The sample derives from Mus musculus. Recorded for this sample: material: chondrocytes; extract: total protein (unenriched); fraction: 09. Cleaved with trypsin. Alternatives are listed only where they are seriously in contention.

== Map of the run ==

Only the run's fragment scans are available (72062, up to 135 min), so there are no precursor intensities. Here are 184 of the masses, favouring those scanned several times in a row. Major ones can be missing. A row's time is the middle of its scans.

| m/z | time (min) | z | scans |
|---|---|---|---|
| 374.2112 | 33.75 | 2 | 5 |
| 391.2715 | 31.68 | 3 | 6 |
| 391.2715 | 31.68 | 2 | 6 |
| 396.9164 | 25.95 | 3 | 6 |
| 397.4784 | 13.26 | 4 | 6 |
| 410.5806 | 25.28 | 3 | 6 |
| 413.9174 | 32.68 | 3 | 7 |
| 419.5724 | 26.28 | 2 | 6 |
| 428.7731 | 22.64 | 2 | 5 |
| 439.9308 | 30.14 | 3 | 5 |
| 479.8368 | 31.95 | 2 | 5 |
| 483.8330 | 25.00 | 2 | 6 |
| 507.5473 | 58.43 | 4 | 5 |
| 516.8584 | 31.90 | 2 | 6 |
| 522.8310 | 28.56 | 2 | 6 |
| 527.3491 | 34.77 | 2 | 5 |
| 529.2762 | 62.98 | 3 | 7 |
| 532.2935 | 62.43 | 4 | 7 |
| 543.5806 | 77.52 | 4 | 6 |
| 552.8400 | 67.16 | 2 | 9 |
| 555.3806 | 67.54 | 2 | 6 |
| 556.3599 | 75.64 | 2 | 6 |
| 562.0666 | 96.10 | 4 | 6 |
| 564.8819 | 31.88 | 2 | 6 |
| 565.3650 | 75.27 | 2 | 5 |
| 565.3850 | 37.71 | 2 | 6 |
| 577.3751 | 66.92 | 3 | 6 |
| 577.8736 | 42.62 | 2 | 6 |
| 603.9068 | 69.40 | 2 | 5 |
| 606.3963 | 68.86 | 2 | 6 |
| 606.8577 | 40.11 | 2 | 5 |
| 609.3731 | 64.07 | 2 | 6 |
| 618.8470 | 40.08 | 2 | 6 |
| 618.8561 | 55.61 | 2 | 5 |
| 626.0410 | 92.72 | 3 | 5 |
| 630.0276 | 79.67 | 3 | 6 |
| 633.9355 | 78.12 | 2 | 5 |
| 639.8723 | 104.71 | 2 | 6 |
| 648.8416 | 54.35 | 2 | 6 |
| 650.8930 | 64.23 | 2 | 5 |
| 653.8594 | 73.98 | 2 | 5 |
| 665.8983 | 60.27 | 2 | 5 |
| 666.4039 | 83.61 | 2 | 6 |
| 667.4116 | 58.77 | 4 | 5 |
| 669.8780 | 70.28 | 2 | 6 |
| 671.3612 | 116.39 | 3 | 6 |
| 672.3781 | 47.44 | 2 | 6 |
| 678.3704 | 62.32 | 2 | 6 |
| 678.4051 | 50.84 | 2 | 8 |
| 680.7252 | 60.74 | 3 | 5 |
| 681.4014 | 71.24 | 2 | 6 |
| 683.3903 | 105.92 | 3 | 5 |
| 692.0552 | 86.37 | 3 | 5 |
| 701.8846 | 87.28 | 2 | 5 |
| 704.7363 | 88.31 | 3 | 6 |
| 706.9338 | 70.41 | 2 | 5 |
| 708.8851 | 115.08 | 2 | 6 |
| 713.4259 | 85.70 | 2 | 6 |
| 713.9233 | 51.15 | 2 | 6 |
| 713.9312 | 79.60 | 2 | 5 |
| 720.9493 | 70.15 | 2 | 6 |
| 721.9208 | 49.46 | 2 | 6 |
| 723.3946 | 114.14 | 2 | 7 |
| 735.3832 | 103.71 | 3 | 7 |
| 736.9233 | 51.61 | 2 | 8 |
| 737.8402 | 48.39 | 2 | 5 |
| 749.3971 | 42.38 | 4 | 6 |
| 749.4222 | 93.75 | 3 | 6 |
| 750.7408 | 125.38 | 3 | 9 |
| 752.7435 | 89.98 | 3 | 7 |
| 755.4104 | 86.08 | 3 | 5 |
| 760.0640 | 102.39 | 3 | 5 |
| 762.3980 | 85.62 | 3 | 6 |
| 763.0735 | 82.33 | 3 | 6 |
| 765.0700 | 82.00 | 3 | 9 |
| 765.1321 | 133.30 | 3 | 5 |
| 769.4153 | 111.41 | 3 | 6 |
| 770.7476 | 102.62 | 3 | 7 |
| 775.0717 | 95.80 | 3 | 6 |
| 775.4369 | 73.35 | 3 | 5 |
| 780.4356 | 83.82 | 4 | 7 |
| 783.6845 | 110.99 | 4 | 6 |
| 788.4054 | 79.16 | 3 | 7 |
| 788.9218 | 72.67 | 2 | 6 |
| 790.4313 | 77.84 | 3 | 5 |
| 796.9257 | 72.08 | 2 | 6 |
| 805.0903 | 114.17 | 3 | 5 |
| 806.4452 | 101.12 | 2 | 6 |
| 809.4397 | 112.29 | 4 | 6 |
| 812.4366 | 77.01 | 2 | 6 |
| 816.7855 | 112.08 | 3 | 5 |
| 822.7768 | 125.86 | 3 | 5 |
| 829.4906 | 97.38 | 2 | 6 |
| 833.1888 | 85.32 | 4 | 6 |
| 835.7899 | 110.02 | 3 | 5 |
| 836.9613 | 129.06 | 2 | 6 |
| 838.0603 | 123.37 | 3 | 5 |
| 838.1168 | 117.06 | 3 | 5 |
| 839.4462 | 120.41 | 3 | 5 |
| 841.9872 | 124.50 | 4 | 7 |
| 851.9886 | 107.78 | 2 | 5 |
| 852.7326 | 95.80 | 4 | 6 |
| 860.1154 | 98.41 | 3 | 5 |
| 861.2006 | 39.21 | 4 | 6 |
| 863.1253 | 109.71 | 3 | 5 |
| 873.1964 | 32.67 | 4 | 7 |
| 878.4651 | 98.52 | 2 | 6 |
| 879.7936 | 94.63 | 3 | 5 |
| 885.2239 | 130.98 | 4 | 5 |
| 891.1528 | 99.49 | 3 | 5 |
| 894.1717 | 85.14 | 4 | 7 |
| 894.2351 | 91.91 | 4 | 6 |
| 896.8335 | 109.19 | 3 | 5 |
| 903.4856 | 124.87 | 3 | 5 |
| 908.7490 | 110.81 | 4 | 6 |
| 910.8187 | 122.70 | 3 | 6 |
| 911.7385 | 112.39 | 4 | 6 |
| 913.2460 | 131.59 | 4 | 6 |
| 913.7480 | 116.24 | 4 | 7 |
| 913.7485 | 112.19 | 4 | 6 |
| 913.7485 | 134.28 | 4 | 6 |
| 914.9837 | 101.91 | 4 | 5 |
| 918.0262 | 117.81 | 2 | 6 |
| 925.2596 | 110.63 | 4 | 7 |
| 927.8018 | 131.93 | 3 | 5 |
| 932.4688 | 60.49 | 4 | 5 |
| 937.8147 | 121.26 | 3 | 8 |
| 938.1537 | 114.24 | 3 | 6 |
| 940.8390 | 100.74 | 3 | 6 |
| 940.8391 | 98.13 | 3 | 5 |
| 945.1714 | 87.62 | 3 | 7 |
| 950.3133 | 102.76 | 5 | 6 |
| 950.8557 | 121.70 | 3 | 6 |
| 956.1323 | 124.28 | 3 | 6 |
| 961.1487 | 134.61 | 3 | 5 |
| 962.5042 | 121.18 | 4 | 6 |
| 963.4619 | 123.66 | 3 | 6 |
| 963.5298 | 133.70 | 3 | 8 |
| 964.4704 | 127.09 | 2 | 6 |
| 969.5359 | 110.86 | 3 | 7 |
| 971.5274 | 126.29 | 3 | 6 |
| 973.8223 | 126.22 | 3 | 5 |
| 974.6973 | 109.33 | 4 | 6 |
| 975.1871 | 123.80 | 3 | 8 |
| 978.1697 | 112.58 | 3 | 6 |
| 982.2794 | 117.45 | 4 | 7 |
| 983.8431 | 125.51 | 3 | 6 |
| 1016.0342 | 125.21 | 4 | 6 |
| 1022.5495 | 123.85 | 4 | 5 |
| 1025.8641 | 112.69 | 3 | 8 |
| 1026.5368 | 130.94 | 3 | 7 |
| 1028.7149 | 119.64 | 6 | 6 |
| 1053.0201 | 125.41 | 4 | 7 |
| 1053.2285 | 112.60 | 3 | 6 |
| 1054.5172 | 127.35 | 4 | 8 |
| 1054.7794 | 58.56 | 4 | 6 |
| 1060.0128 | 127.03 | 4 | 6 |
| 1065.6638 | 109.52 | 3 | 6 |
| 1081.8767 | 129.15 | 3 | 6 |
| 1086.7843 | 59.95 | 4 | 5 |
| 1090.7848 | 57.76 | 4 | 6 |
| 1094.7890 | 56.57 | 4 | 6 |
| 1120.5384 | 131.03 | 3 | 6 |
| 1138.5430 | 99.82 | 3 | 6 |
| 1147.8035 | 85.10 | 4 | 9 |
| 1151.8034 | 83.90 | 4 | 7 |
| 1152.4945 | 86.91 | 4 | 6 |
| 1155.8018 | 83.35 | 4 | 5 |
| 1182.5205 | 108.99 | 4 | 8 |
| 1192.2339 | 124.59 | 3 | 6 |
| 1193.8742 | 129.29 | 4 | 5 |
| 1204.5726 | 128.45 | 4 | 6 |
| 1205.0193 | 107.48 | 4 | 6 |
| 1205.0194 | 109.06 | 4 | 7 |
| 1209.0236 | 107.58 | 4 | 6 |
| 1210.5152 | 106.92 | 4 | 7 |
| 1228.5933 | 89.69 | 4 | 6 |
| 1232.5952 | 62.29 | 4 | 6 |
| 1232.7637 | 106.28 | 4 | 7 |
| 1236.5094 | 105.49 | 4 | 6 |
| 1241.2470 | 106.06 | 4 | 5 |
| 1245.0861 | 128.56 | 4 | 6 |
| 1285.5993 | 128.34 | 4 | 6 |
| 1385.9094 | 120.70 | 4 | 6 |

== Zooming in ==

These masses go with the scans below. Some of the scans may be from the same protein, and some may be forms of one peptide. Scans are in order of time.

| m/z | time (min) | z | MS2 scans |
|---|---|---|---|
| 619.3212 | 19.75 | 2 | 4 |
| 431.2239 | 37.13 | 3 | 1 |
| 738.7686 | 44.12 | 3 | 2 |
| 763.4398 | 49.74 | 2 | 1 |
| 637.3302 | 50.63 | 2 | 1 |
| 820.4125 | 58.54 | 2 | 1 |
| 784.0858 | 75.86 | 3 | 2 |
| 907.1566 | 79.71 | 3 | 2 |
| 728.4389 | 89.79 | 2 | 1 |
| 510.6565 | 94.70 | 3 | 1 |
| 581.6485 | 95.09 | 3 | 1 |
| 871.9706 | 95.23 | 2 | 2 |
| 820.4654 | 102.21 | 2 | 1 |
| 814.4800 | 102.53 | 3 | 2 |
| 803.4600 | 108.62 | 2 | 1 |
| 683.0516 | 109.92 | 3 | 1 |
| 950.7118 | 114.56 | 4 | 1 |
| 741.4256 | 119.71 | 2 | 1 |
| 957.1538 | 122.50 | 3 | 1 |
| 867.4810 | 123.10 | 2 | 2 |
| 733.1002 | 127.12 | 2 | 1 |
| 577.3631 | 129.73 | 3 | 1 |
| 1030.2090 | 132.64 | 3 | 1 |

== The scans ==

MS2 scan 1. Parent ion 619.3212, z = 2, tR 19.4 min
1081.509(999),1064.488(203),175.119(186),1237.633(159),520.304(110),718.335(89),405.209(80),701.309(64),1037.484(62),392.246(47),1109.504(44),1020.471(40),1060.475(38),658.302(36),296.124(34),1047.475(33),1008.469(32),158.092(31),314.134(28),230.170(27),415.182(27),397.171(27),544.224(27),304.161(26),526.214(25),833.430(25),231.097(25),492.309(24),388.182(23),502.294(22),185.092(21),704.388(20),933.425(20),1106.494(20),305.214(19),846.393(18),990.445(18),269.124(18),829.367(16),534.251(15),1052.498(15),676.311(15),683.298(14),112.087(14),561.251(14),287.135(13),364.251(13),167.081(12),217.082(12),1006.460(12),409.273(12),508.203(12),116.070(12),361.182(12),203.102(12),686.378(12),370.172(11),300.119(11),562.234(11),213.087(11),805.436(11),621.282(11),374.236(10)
Interpretation: [+304.2071]-SQPSETER (firm)
Fragment annotation: y1 (175.119); parent (1237.633); b2 (520.304); y6 (718.335); y3 (405.209); y6-NH3 (701.309); b1 (392.246); int. PSE-H2O (296.124); y1-NH3 (158.092); int. PSE (314.134); int. PSET (415.182); int. PSETE (544.224); y2 (304.161); b5 (833.430); a2 (492.309); y3-NH3 (388.182); b2-H2O (502.294); b4 (704.388); tag ion (305.214); y7 (846.393); y7-NH3 (829.367); y4 (534.251); immonium R-NH3 (112.087); y2-NH3 (287.135); a1 (364.251); b4-H2O (686.378); a5 (805.436); y5 (621.282)

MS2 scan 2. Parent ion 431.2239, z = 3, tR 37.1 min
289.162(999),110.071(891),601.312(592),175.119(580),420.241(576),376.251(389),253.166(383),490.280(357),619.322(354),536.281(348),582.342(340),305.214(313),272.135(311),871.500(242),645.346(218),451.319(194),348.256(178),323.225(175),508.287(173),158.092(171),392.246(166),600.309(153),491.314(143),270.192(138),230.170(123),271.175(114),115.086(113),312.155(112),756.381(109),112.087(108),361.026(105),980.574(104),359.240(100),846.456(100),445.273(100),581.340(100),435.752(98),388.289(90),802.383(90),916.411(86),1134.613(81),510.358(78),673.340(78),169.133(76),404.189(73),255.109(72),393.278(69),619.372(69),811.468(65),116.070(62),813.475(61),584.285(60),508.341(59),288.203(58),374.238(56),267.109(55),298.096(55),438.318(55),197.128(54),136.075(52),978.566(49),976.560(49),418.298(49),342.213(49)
Interpretation: [+304.2071]-AC[+57.0215]HEMALR (firm)
Fragment annotation: immonium H (110.071); y5-H2O (601.312); y1 (175.119); b1 (376.251); y4 (490.280); y5 (619.322); b2 (536.281); tag ion (305.214); a3 (645.346); a1 (348.256); a2 (508.287); y1-NH3 (158.092); y2-H2O (270.192); y2-NH3 (271.175); y6 (756.381); immonium R-NH3 (112.087); y3 (359.240); b4 (802.383); y7 (916.411); b3 (673.340); y2 (288.203); int. HE (267.109); int. C[+57.0215]H (298.096); y3-NH3 (342.213)

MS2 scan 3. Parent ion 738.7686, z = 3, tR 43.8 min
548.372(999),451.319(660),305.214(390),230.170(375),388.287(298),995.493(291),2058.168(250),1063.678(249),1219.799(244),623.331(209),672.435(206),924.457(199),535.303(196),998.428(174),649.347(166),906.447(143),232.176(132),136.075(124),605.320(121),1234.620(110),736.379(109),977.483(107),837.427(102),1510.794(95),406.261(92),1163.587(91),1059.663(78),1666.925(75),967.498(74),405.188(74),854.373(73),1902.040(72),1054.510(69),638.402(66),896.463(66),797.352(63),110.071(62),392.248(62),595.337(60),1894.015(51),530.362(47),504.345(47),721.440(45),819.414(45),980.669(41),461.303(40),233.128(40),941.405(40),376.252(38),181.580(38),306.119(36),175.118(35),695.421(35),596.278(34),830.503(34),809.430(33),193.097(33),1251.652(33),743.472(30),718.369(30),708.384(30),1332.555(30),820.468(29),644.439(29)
Interpretation: [+304.2071]-TENSTSAPAAK[+304.2071]PK[+304.2071] (firm)
Fragment annotation: y2 (548.372); y1 (451.319); tag ion (305.214); b7 (995.493); y6 (1219.799); int. PAAK[+304.2071] (672.435); b6 (924.457); b2 (535.303); b3 (649.347); b6-H2O (906.447); b10 (1234.620); b4 (736.379); b7-H2O (977.483); b5 (837.427); b1 (406.261); b9 (1163.587); b11 (1666.925); a7 (967.498); a6 (896.463); y2-H2O (530.362); int. AK[+304.2071] (504.345); b5-H2O (819.414); y3 (980.669); a5 (809.430); b4-H2O (718.369); a4 (708.384)

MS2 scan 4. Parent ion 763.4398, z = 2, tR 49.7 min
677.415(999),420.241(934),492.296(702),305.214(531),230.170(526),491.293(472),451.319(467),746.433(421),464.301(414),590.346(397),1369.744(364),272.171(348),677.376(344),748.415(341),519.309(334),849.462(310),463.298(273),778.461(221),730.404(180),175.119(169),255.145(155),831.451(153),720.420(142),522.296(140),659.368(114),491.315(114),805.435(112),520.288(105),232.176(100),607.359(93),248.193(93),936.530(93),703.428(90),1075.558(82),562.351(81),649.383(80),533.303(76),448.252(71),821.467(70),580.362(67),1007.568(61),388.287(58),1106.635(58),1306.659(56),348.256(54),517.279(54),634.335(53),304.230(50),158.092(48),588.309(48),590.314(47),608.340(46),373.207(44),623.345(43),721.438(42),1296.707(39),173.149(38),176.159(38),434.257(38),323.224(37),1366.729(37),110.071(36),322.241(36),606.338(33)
Interpretation: [+304.2071]-DVASATPEK[+304.2071] (firm)
Fragment annotation: y3 (677.415); b1 (420.241); tag ion (305.214); y1 (451.319); b3 (590.346); b4 (677.376); b5 (748.415); b2 (519.309); b6 (849.462); y4 (778.461); b5-H2O (730.404); b6-H2O (831.451); a5 (720.420); b4-H2O (659.368); a2 (491.315); y6 (936.530); b8 (1075.558); a3 (562.351); a4 (649.383); a6 (821.467); y2 (580.362); y7 (1007.568); y8 (1106.635)

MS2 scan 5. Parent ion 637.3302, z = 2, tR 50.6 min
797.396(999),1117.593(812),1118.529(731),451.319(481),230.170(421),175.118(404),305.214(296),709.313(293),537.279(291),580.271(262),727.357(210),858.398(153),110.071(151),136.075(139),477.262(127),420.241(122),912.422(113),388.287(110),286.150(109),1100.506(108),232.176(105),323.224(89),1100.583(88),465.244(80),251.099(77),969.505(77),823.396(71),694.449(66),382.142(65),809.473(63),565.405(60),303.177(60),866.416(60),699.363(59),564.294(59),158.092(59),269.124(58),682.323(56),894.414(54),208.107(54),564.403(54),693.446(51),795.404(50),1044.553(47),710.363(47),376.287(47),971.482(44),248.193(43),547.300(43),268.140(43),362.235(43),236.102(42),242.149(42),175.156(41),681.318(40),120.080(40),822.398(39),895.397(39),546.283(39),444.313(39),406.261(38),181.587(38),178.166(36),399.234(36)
Interpretation: [+304.2071]-GN[+0.9840]SYMIQR (firm)
Fragment annotation: y6 (797.396); y1 (175.118); tag ion (305.214); b4 (727.357); b5 (858.398); immonium Y (136.075); b2 (477.262); y7 (912.422); y2-NH3 (286.150); int. SYM (382.142); y2 (303.177); a4 (699.363); b3 (564.294); y1-NH3 (158.092); y7-H2O (894.414); y5 (710.363); b6 (971.482); y4 (547.300); b1 (362.235); y7-NH3 (895.397); b3-H2O (546.283); y3-NH3 (399.234)

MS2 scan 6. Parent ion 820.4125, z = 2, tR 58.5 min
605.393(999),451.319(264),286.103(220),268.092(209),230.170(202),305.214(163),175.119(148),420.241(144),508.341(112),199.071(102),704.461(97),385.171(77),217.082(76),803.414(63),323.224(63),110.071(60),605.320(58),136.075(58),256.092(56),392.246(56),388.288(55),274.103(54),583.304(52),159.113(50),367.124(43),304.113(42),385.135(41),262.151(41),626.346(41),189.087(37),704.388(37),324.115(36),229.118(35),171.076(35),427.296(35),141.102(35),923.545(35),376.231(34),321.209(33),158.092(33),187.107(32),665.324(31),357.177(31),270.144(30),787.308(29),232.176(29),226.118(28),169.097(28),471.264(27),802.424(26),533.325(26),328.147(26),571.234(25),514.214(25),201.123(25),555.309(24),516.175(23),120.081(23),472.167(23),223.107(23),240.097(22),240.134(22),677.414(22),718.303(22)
Interpretation: DTSVEGSEMVPGK[+304.2071] (firm)
Fragment annotation: y3 (605.393); y1 (451.319); b3-H2O (286.103); tag ion (305.214); y2 (508.341); b2-H2O (199.071); y4 (704.461); b4-H2O (385.171); b2 (217.082); int. EGS-H2O (256.092); int. EGS (274.103); int. SV-CO (159.113); b3 (304.113); a2 (189.087); int. VE (229.118); int. SV (187.107); b8-H2O (787.308); int. SV-H2O (169.097); b6-H2O (571.234); b5-H2O (514.214); int. VE-CO (201.123)

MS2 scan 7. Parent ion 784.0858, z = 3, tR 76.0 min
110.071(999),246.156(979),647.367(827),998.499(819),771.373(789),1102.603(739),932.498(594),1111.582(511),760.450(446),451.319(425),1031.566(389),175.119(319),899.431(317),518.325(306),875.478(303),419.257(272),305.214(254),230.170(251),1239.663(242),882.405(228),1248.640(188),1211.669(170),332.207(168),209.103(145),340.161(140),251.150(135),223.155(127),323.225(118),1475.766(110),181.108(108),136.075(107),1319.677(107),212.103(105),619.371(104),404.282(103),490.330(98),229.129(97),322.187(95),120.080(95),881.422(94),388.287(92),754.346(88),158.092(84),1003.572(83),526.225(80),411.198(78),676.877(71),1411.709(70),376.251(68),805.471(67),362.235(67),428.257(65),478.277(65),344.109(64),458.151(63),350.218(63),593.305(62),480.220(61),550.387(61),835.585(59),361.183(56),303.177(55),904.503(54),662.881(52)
Interpretation: [+304.2071]-NVELN[+0.9840]GVAHLVQPNQADAR (firm)
Fragment annotation: immonium H (110.071); y2 (246.156); b3 (647.367); y9 (998.499); y7 (771.373); b8 (1102.603); b6 (932.498); y10 (1111.582); b4 (760.450); b7 (1031.566); y1 (175.119); y8 (899.431); b2 (518.325); b5 (875.478); b1 (419.257); tag ion (305.214); b9 (1239.663); y8-NH3 (882.405); y11 (1248.640); a9 (1211.669); int. AH (209.103); int. QPN (340.161); int. HL (251.150); int. HL-CO (223.155); y14 (1475.766); int. AH-CO (181.108); y12 (1319.677); int. PN (212.103); a3 (619.371); a2 (490.330); y2-NH3 (229.129); int. AHL (322.187); y8-H2O (881.422); y7-NH3 (754.346); y1-NH3 (158.092); a7 (1003.572); int. PNQAD (526.225); int. PNQA (411.198); b10^2+ (676.877); int. HLVQ (478.277); int. HLV (350.218); y3 (361.183); a6 (904.503)

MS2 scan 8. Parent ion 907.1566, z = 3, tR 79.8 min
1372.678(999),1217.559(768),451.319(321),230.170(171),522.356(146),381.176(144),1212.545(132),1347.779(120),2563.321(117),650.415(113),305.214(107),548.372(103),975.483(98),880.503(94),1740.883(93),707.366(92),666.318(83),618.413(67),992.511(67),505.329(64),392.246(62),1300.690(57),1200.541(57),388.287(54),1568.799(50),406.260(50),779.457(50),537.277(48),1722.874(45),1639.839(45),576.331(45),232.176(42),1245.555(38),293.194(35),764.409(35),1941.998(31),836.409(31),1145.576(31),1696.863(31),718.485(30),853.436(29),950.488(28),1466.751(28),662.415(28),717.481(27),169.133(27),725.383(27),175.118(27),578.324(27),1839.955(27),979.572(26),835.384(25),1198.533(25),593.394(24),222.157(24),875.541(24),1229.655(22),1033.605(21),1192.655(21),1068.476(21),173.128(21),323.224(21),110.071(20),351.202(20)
Interpretation: [+304.2071]-SWEERPPADPVATVTEGAAK[+304.2071] (firm)
Fragment annotation: b9 (1372.678); y1 (451.319); y2 (522.356); int. PPAD (381.176); y11 (1347.779); y4 (650.415); tag ion (305.214); b5-NH3 (975.483); y6 (880.503); b13 (1740.883); b3 (707.366); b5 (992.511); y2-NH3 (505.329); b1 (392.246); b11 (1568.799); y5 (779.457); b13-H2O (1722.874); b12 (1639.839); y9^2+ (576.331); b4 (836.409); b2 (578.324); b14 (1839.955); y7 (979.572); y3 (593.394)

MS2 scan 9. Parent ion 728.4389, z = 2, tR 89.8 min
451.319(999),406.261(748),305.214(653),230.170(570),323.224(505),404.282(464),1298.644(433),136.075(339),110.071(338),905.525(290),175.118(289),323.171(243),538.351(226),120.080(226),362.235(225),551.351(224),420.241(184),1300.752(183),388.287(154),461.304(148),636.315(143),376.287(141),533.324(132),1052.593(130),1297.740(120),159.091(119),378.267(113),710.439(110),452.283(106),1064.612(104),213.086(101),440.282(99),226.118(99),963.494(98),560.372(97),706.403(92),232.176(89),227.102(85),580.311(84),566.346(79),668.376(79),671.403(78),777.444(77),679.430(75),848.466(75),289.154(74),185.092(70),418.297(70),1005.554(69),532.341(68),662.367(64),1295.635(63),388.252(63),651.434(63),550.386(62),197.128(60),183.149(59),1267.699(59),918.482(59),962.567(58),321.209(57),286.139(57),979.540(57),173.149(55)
Interpretation: [+304.2071]-VFPEIDK[+304.2071] (good)
Fragment annotation: y1 (451.319); tag ion (305.214); b1 (404.282); y5 (905.525); immonium F (120.080); b2 (551.351); a1 (376.287); y6 (1052.593); y2 (566.346); b4 (777.444); y3 (679.430); b6 (1005.554)

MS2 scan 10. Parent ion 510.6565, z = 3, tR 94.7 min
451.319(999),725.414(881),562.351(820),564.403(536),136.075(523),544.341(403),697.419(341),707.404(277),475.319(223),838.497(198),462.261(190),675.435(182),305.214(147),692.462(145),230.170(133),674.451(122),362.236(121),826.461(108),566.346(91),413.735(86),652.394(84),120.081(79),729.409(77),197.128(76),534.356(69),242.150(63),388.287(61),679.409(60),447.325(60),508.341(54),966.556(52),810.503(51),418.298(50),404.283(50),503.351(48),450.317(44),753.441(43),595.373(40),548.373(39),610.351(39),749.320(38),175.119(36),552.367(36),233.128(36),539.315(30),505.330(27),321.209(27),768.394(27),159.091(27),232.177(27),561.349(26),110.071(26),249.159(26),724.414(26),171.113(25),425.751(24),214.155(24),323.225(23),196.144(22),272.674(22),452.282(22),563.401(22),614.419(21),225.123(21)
Interpretation: [+304.2071]-GLSYLQLK[+304.2071] (firm)
Fragment annotation: y1 (451.319); b4 (725.414); b3 (562.351); y2 (564.403); immonium Y (136.075); b3-H2O (544.341); a4 (697.419); b4-H2O (707.404); b2 (475.319); b5 (838.497); y3-NH3 (675.435); tag ion (305.214); y3 (692.462); y3-H2O (674.451); b1 (362.236); a3 (534.356); int. LQ (242.150); a2 (447.325); b6 (966.556); a5 (810.503); int. LQ-CO (214.155)

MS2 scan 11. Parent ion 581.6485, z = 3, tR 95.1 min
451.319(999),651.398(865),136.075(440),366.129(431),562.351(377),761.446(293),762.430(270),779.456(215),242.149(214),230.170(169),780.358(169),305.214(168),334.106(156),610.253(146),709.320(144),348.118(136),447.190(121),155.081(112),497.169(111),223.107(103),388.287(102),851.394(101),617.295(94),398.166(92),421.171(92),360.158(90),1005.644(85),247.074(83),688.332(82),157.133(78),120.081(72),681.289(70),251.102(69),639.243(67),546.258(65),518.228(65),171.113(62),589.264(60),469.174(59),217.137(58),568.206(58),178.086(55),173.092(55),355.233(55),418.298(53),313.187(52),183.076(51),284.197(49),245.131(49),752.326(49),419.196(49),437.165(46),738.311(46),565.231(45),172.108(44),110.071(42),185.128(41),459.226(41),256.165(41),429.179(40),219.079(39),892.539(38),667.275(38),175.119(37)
Interpretation: YSDMIVAAIQAEK[+304.2071] (firm)
Fragment annotation: y1 (451.319); y3 (651.398); immonium Y (136.075); b3 (366.129); y2-H2O (562.351); y4-H2O (761.446); y4-NH3 (762.430); y4 (779.456); int. IQ (242.149); b7 (780.358); tag ion (305.214); int. SDM (334.106); b5 (610.253); b6 (709.320); b3-H2O (348.118); int. SDMI (447.190); b4 (497.169); a2 (223.107); b8 (851.394); int. DMI (360.158); int. DM (247.074); int. AI-CO (157.133); b2 (251.102); int. VA (171.113); a4 (469.174); int. MI-CO (217.137); int. IVAA (355.233); int. AIQ (313.187); int. IVA (284.197); int. MI (245.131); int. AI (185.128); int. DMIV (459.226); int. AAI (256.165); int. DM-CO (219.079); y5 (892.539)

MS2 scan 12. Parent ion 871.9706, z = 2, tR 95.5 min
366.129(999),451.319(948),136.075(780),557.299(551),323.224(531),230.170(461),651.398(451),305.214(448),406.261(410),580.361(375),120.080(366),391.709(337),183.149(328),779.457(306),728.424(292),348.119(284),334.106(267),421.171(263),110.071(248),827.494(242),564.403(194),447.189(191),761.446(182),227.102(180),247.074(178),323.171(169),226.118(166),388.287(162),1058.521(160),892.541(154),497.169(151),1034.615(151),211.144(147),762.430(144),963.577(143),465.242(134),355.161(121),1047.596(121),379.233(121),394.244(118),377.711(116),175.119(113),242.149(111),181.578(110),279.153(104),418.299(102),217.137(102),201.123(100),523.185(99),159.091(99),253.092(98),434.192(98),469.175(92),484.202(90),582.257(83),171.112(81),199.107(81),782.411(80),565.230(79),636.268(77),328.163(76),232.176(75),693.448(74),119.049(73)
Same neutral mass as scan 11, at another charge and at about the same time. The peaks in common include scan 11's b3, b4, y1, y3, y4 and y5.
Interpretation: YSDMIVAAIQAEK[+304.2071] (firm)
Fragment annotation: b3 (366.129); y1 (451.319); immonium Y (136.075); y3 (651.398); tag ion (305.214); y2 (580.361); y4 (779.457); b3-H2O (348.119); int. SDM (334.106); int. SDMI (447.189); y4-H2O (761.446); y5 (892.541); b4 (497.169); y7 (1034.615); y4-NH3 (762.430); y6 (963.577); int. VAA (242.149); a4 (469.175)

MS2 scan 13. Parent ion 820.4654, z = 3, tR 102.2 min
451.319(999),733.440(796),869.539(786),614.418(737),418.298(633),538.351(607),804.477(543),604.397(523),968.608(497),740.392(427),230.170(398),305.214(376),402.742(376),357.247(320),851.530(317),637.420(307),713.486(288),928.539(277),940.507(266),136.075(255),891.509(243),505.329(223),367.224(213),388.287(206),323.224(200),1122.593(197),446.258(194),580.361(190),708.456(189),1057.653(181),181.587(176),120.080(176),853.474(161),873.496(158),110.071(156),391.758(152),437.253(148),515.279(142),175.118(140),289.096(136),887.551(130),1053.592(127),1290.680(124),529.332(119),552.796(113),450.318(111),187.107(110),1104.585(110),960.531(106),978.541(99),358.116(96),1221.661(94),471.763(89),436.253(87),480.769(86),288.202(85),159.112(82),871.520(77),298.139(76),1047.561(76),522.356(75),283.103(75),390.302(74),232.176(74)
Interpretation: [+304.2071]-LPVVSSVAC[+57.0215]GASVGYAVSK[+304.2071] (firm)
Fragment annotation: y1 (451.319); b6-H2O (869.539); b3 (614.418); b1 (418.298); y2 (538.351); b7-H2O (968.608); tag ion (305.214); y3 (637.420); b4 (713.486); y6 (928.539); immonium Y (136.075); y4 (708.456); b8 (1057.653); int. AC[+57.0215]G (289.096); b6 (887.551); y5 (871.520); a1 (390.302)
Apparently also in the isolation window: [+304.2071]-SLVEASSSGVSVLSLC[+57.0215]EK[+304.2071]/3 at m/z 820.79, with b2 (505.329); y2 (580.361); b3 (604.397); b4 (733.440); y3 (740.392); b5 (804.477); y4 (853.474); b6 (891.509); y5 (940.507); b7 (978.541); y6 (1053.592); b9 (1122.593); b10 (1221.661)

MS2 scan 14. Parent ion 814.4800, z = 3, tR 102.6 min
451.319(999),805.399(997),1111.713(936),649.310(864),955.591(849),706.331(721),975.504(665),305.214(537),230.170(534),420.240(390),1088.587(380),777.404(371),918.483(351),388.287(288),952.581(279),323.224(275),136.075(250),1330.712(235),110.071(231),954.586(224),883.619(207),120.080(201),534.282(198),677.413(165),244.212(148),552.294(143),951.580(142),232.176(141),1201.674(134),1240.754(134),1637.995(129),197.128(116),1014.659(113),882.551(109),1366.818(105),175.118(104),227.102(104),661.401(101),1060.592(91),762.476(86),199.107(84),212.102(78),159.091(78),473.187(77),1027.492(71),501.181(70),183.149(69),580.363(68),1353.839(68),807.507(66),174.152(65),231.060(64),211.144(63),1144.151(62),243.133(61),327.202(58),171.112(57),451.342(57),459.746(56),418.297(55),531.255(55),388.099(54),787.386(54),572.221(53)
Interpretation: [+304.2071]-DNN[+0.9840]GVIGLLEPMK[+304.2071]K[+304.2071] (firm)
Fragment annotation: y1 (451.319); b5 (805.399); y4 (1111.713); b3 (649.310); b4 (706.331); b7 (975.504); tag ion (305.214); b1 (420.240); b8 (1088.587); a5 (777.404); b6 (918.483); b10 (1330.712); y2 (883.619); b2 (534.282); b9 (1201.674); y5 (1240.754); y3 (1014.659); int. EP (227.102); int. PMK[+304.2071] (661.401); a8 (1060.592); y8^2+ (762.476); int. EP-CO (199.107); y6 (1353.839); int. LE (243.133); int. GVIG (327.202); int. IG (171.112); b5-H2O (787.386)

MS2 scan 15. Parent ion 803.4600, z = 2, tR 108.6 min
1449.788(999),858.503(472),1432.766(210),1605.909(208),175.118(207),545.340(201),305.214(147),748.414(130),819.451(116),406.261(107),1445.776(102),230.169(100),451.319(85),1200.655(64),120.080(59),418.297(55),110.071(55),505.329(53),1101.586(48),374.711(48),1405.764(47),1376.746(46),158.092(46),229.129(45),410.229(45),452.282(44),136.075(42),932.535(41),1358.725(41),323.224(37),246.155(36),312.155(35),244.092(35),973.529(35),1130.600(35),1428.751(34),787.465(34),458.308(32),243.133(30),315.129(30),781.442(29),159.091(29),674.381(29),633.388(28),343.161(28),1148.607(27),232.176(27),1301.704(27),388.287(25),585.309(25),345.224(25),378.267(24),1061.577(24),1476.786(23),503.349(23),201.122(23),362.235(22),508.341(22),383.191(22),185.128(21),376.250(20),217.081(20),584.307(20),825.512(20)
Interpretation: [+304.2071]-TVQDALESLVAR (firm)
Fragment annotation: y8 (858.503); parent (1605.909); y1 (175.118); y5 (545.340); tag ion (305.214); b4 (748.414); b5 (819.451); b1 (406.261); y11 (1200.655); b2 (505.329); y10 (1101.586); y1-NH3 (158.092); y2-NH3 (229.129); b6 (932.535); y2 (246.155); y9 (973.529); b8-H2O (1130.600); y7 (787.465); y4 (458.308); int. QDA (315.129); y6 (674.381); b3 (633.388); int. VQD (343.161); b8 (1148.607); y3 (345.224); a1 (378.267); b7 (1061.577)

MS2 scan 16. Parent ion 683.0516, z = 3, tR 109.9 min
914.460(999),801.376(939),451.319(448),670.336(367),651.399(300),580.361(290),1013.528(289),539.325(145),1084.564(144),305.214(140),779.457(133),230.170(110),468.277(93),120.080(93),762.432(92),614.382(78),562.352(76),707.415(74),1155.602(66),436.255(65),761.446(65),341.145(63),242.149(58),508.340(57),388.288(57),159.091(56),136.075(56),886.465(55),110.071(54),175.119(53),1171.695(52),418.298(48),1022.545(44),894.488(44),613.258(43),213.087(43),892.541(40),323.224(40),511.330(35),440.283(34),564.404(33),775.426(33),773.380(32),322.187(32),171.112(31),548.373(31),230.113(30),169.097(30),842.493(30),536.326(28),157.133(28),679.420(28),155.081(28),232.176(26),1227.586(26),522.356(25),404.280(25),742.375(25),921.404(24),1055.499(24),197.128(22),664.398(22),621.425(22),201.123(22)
Compared with scan 12, the neutral mass is about 304.21 Da heavier. Shared peaks include scan 12's y1, y2, y3, y4 and y5. Moved by the same mass: that scan's b3 to 670.336, b4 to 801.376.
Interpretation: [+304.2071]-YSDMIVAAIQAEK[+304.2071] (firm)
Fragment annotation: b5 (914.460); b4 (801.376); y1 (451.319); b3 (670.336); y3 (651.399); y2 (580.361); b6 (1013.528); b7 (1084.564); tag ion (305.214); y4 (779.457); b1 (468.277); y4-NH3 (762.432); y2-H2O (562.352); b8 (1155.602); y4-H2O (761.446); int. IQ (242.149); immonium Y (136.075); a5 (886.465); y5 (892.541); a1 (440.283); a4 (773.380); int. VA (171.112)

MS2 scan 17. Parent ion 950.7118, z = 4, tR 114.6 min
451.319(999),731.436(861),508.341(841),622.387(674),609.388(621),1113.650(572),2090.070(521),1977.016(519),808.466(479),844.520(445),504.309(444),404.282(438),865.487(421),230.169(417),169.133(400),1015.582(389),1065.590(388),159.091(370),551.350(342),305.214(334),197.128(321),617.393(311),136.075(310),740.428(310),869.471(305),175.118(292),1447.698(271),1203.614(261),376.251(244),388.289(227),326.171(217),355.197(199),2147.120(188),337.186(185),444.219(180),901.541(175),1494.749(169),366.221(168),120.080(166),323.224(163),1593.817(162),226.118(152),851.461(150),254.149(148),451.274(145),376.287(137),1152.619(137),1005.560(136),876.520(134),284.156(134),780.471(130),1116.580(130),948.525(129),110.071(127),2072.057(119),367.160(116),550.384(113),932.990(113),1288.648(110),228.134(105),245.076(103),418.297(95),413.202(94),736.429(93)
Interpretation: [+304.2071]-VFAWGM[+15.9949]GTNYQLGTGQDEDAWSPVEMTGK[+304.2071] (good)
Fragment annotation: y1 (451.319); y2 (508.341); b3 (622.387); y3 (609.388); b4 (808.466); b1 (404.282); b5 (865.487); int. PV-CO (169.133); y7 (1065.590); immonium W (159.091); b2 (551.350); tag ion (305.214); int. PV (197.128); immonium Y (136.075); y4 (740.428); y5 (869.471); b10 (1447.698); int. PVE (326.171); immonium F (120.080); y5-H2O (851.461); a1 (376.287); y8 (1152.619); a4 (780.471); b6-CH4SO (948.525); int. DE (245.076); int. SPVE (413.202)

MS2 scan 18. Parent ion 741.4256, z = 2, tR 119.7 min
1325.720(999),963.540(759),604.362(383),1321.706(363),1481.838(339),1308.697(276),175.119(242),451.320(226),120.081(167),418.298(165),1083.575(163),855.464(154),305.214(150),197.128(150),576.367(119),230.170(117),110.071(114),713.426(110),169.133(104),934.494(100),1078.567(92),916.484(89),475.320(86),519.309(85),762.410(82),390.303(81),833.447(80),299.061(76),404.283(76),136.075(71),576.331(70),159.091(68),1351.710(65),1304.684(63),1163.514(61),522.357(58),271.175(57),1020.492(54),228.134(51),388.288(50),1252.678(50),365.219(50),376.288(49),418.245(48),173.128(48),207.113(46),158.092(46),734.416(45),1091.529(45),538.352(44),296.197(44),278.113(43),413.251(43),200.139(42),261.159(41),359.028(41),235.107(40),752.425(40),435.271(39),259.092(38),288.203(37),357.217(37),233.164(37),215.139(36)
Interpretation: [+304.2071]-VDGWATLFLR (firm)
Fragment annotation: y8 (963.540); parent (1481.838); y1 (175.119); immonium F (120.081); tag ion (305.214); b6 (934.494); y9 (1078.567); b6-H2O (916.484); b2 (519.309); b4 (762.410); b5 (833.447); b1 (404.283); b3 (576.331); immonium W (159.091); y2-NH3 (271.175); a1 (376.288); y3-NH3 (418.245); y1-NH3 (158.092); a4 (734.416); y3 (435.271); y2 (288.203)

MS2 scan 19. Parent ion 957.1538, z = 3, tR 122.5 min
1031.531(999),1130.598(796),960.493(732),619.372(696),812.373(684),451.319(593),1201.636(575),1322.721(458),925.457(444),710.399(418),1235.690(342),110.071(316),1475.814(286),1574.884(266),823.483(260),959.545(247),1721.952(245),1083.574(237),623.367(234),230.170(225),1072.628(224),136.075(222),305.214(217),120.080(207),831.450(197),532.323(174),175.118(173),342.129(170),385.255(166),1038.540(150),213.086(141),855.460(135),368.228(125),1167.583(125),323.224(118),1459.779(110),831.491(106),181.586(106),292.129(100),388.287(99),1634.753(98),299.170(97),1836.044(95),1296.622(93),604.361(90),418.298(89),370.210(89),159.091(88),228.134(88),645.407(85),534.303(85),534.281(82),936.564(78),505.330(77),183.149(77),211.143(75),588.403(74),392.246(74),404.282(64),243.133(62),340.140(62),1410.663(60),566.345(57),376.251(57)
Interpretation: [+304.2071]-DNYDLLEENHSYIQWLFPLR (firm)
Fragment annotation: b4 (812.373); y10 (1322.721); b5 (925.457); y9 (1235.690); immonium H (110.071); y7 (959.545); y8 (1072.628); immonium Y (136.075); tag ion (305.214); immonium F (120.080); y4 (532.323); y1 (175.118); y3 (385.255); b6 (1038.540); y3-NH3 (368.228); b7 (1167.583); y11 (1459.779); y6 (831.491); b11 (1634.753); b8 (1296.622); immonium W (159.091); y5 (645.407); b2 (534.281); a1 (392.246); b9 (1410.663)
Apparently also in the isolation window: [+304.2071]-SINPDEAVAYGAAVQAAILSGDK[+304.2071]/3 at m/z 956.86, with y1 (451.319); b2 (505.330); y2 (566.345); b3 (619.372); y3 (623.367); y4 (710.399); y5 (823.483); b5 (831.450); y6 (936.564); b6 (960.493); b7 (1031.531); b8 (1130.598); b9 (1201.636)

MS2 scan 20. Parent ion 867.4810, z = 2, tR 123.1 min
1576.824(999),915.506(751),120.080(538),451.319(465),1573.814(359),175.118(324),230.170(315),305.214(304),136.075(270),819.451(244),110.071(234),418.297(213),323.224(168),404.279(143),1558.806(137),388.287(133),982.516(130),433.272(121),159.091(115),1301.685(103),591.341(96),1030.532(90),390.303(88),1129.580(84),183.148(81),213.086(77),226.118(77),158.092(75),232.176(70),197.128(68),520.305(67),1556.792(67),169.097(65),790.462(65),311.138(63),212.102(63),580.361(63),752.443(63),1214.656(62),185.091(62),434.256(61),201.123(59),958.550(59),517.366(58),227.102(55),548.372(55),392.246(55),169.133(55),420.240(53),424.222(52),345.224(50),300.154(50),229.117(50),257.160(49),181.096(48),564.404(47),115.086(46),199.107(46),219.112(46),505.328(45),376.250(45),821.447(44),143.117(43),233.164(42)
Interpretation: [+304.2071]-QSALDYFLFAVR (firm)
Fragment annotation: y7 (915.506); immonium F (120.080); y1 (175.118); tag ion (305.214); immonium Y (136.075); b5 (819.451); b6 (982.516); b1 (433.272); y11 (1301.685); b3 (591.341); y8 (1030.532); b7 (1129.580); y1-NH3 (158.092); b2 (520.305); y6 (752.443); y10 (1214.656); int. YFL (424.222); y3 (345.224); int. ALD (300.154); y2-NH3 (257.160)

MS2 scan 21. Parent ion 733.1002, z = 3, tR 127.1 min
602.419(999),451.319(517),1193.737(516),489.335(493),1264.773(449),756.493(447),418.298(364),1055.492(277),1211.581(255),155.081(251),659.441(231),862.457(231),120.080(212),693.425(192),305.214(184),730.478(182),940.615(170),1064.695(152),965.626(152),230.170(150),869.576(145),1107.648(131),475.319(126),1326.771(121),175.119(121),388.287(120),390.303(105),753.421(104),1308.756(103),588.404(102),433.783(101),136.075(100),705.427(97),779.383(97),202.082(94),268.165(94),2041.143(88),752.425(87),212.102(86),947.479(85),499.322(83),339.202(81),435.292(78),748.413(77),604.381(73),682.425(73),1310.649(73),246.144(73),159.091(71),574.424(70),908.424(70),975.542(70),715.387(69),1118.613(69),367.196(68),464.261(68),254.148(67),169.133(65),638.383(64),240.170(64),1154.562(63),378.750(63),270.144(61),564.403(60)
Interpretation: [+304.2071]-IAIPGLAGAGNSVLLVSNLN (good)
Fragment annotation: b3 (602.419); b2 (489.335); b5 (756.493); b1 (418.298); tag ion (305.214); b7 (940.615); b6 (869.576); b12 (1326.771); a1 (390.303); b12-H2O (1308.756); int. IPG (268.165); int. AIPG (339.202); y2 (246.144); a3 (574.424)

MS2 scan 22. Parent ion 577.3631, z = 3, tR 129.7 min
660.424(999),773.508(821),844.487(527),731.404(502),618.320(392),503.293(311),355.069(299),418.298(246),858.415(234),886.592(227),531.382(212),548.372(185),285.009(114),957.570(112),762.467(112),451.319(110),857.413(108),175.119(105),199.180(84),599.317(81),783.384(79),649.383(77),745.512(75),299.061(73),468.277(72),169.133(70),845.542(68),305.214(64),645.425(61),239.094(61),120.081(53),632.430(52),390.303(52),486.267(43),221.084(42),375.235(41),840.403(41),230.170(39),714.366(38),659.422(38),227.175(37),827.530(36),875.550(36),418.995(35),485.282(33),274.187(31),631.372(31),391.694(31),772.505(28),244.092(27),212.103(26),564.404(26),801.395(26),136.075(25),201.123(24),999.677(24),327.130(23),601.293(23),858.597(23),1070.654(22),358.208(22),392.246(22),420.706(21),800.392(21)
Interpretation: [+304.2071]-LLELILLDQTVR (firm)
Fragment annotation: b3 (660.424); b4 (773.508); y7 (844.487); y6 (731.404); y5 (618.320); y4 (503.293); b1 (418.298); b5 (886.592); b2 (531.382); y8 (957.570); y1 (175.119); int. LI-CO (199.180); a4 (745.512); tag ion (305.214); a3 (632.430); a1 (390.303); y4-NH3 (486.267); y3 (375.235); int. LI (227.175); y4-H2O (485.282); y2 (274.187); int. DQ (244.092); int. TV (201.123); b6 (999.677); y5-NH3 (601.293); a5 (858.597); y9 (1070.654); y3-NH3 (358.208)

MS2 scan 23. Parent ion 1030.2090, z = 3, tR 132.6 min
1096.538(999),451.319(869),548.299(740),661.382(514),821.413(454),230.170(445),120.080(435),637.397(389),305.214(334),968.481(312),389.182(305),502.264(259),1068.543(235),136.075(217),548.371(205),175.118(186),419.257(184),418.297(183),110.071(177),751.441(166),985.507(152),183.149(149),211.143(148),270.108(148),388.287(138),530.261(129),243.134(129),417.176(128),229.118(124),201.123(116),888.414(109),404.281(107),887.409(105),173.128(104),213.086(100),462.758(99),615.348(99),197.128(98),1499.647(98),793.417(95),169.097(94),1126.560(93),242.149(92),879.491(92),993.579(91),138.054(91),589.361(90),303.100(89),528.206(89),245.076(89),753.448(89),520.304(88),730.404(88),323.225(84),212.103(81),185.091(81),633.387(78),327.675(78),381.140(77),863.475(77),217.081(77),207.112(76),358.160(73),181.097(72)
Interpretation: [+304.2071]-NEIC[+57.0215]FQPN[+0.9840]GFLIEDILQNWK[+304.2071] at M+1 (good)
Fragment annotation: b6 (1096.538); y1 (451.319); b2 (548.299); b3 (661.382); b4 (821.413); immonium F (120.080); y2 (637.397); tag ion (305.214); b5 (968.481); a6 (1068.543); b1 (419.257); y3 (751.441); int. PN[+0.9840]G (270.108); int. PN[+0.9840]GFL (530.261); int. EI (243.134); int. PN[+0.9840]GF (417.176); int. DI (229.118); int. DI-CO (201.123); int. PN[+0.9840] (213.086); a4 (793.417); int. LQ (242.149); y4 (879.491); int. ED (245.076); a2 (520.304); int. PN[+0.9840]-CO (185.091); a3 (633.387); int. ED-CO (217.081); int. IED (358.160)

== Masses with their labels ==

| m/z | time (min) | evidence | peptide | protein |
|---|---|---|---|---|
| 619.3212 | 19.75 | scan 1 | [+304.2071]-SQPSETER | Itga3 |
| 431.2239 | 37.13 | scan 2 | [+304.2071]-AC[+57.0215]HEMALR | Trmt1 |
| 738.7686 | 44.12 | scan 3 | [+304.2071]-TENSTSAPAAK[+304.2071]PK[+304.2071] | H1-0 |
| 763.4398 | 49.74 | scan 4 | [+304.2071]-DVASATPEK[+304.2071] | Poldip2 |
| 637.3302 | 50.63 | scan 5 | [+304.2071]-GN[+0.9840]SYMIQR | Itga3 |
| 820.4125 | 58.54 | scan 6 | DTSVEGSEMVPGK[+304.2071] | Rcc1 |
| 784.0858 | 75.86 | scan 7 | [+304.2071]-NVELN[+0.9840]GVAHLVQPNQADAR | Trmt1 |
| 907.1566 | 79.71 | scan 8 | [+304.2071]-SWEERPPADPVATVTEGAAK[+304.2071] | Trmt1 |
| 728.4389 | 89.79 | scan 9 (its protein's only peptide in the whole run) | [+304.2071]-VFPEIDK[+304.2071] | Dus1l (rests on one peptide) |
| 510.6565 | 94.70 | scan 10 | [+304.2071]-GLSYLQLK[+304.2071] | Virma |
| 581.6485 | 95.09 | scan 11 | YSDMIVAAIQAEK[+304.2071] | H1-0 |
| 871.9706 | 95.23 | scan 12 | YSDMIVAAIQAEK[+304.2071] | H1-0 |
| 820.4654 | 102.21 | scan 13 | [+304.2071]-LPVVSSVAC[+57.0215]GASVGYAVSK[+304.2071] | Rcc1 |
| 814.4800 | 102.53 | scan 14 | [+304.2071]-DNN[+0.9840]GVIGLLEPMK[+304.2071]K[+304.2071] | Rcc1 |
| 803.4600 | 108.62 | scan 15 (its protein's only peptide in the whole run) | [+304.2071]-TVQDALESLVAR | Usp10 (rests on one peptide) |
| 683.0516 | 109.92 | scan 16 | [+304.2071]-YSDMIVAAIQAEK[+304.2071] | H1-0 |
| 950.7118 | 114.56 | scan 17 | [+304.2071]-VFAWGM[+15.9949]GTNYQLGTGQDEDAWSPVEMTGK[+304.2071] | Rcc1 |
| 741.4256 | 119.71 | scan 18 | [+304.2071]-VDGWATLFLR | Itga3 |
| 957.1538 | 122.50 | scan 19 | [+304.2071]-DNYDLLEENHSYIQWLFPLR | Ogfr |
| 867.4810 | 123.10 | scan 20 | [+304.2071]-QSALDYFLFAVR | Ogfr |
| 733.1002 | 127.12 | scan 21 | [+304.2071]-IAIPGLAGAGNSVLLVSNLN | Ptbp1 |
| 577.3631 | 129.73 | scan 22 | [+304.2071]-LLELILLDQTVR | Virma |
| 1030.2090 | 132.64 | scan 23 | [+304.2071]-NEIC[+57.0215]FQPN[+0.9840]GFLIEDILQNWK[+304.2071] at M+1 | Ogfr |

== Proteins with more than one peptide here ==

- Scans 1, 5 and 18: 3 peptides of Integrin alpha-3 (Itga3, Q62470). These scans cover residues 222-229, 952-961 and 1041-1048 of its 1053 residues.
- Scans 2, 7 and 8: 3 peptides of tRNA (guanine(26)-N(2))-dimethyltransferase (Trmt1, Q3TX08). These scans cover residues 45-64, 195-213 and 285-292 of its 663 residues.
- Scans 3, 11, 12 and 16: 2 peptides of Histone H1.0 (H1-0, P10922). These scans cover residues 2-14 and 28-40 of its 194 residues.
- Scans 6, 13, 14 and 17: 4 peptides of Regulator of chromosome condensation (Rcc1, Q8VE37). These scans cover residues 102-114, 148-161, 344-362 and 366-394 of its 421 residues.
- Scans 10 and 22: 2 peptides of Protein virilizer homolog (Virma, A2AIV2). These scans cover residues 414-421 and 534-545 of its 1811 residues.
- Scans 19, 20 and 23: 3 peptides of Opioid growth factor receptor (Ogfr, Q99PG2). These scans cover residues 89-128 and 241-252 of its 633 residues.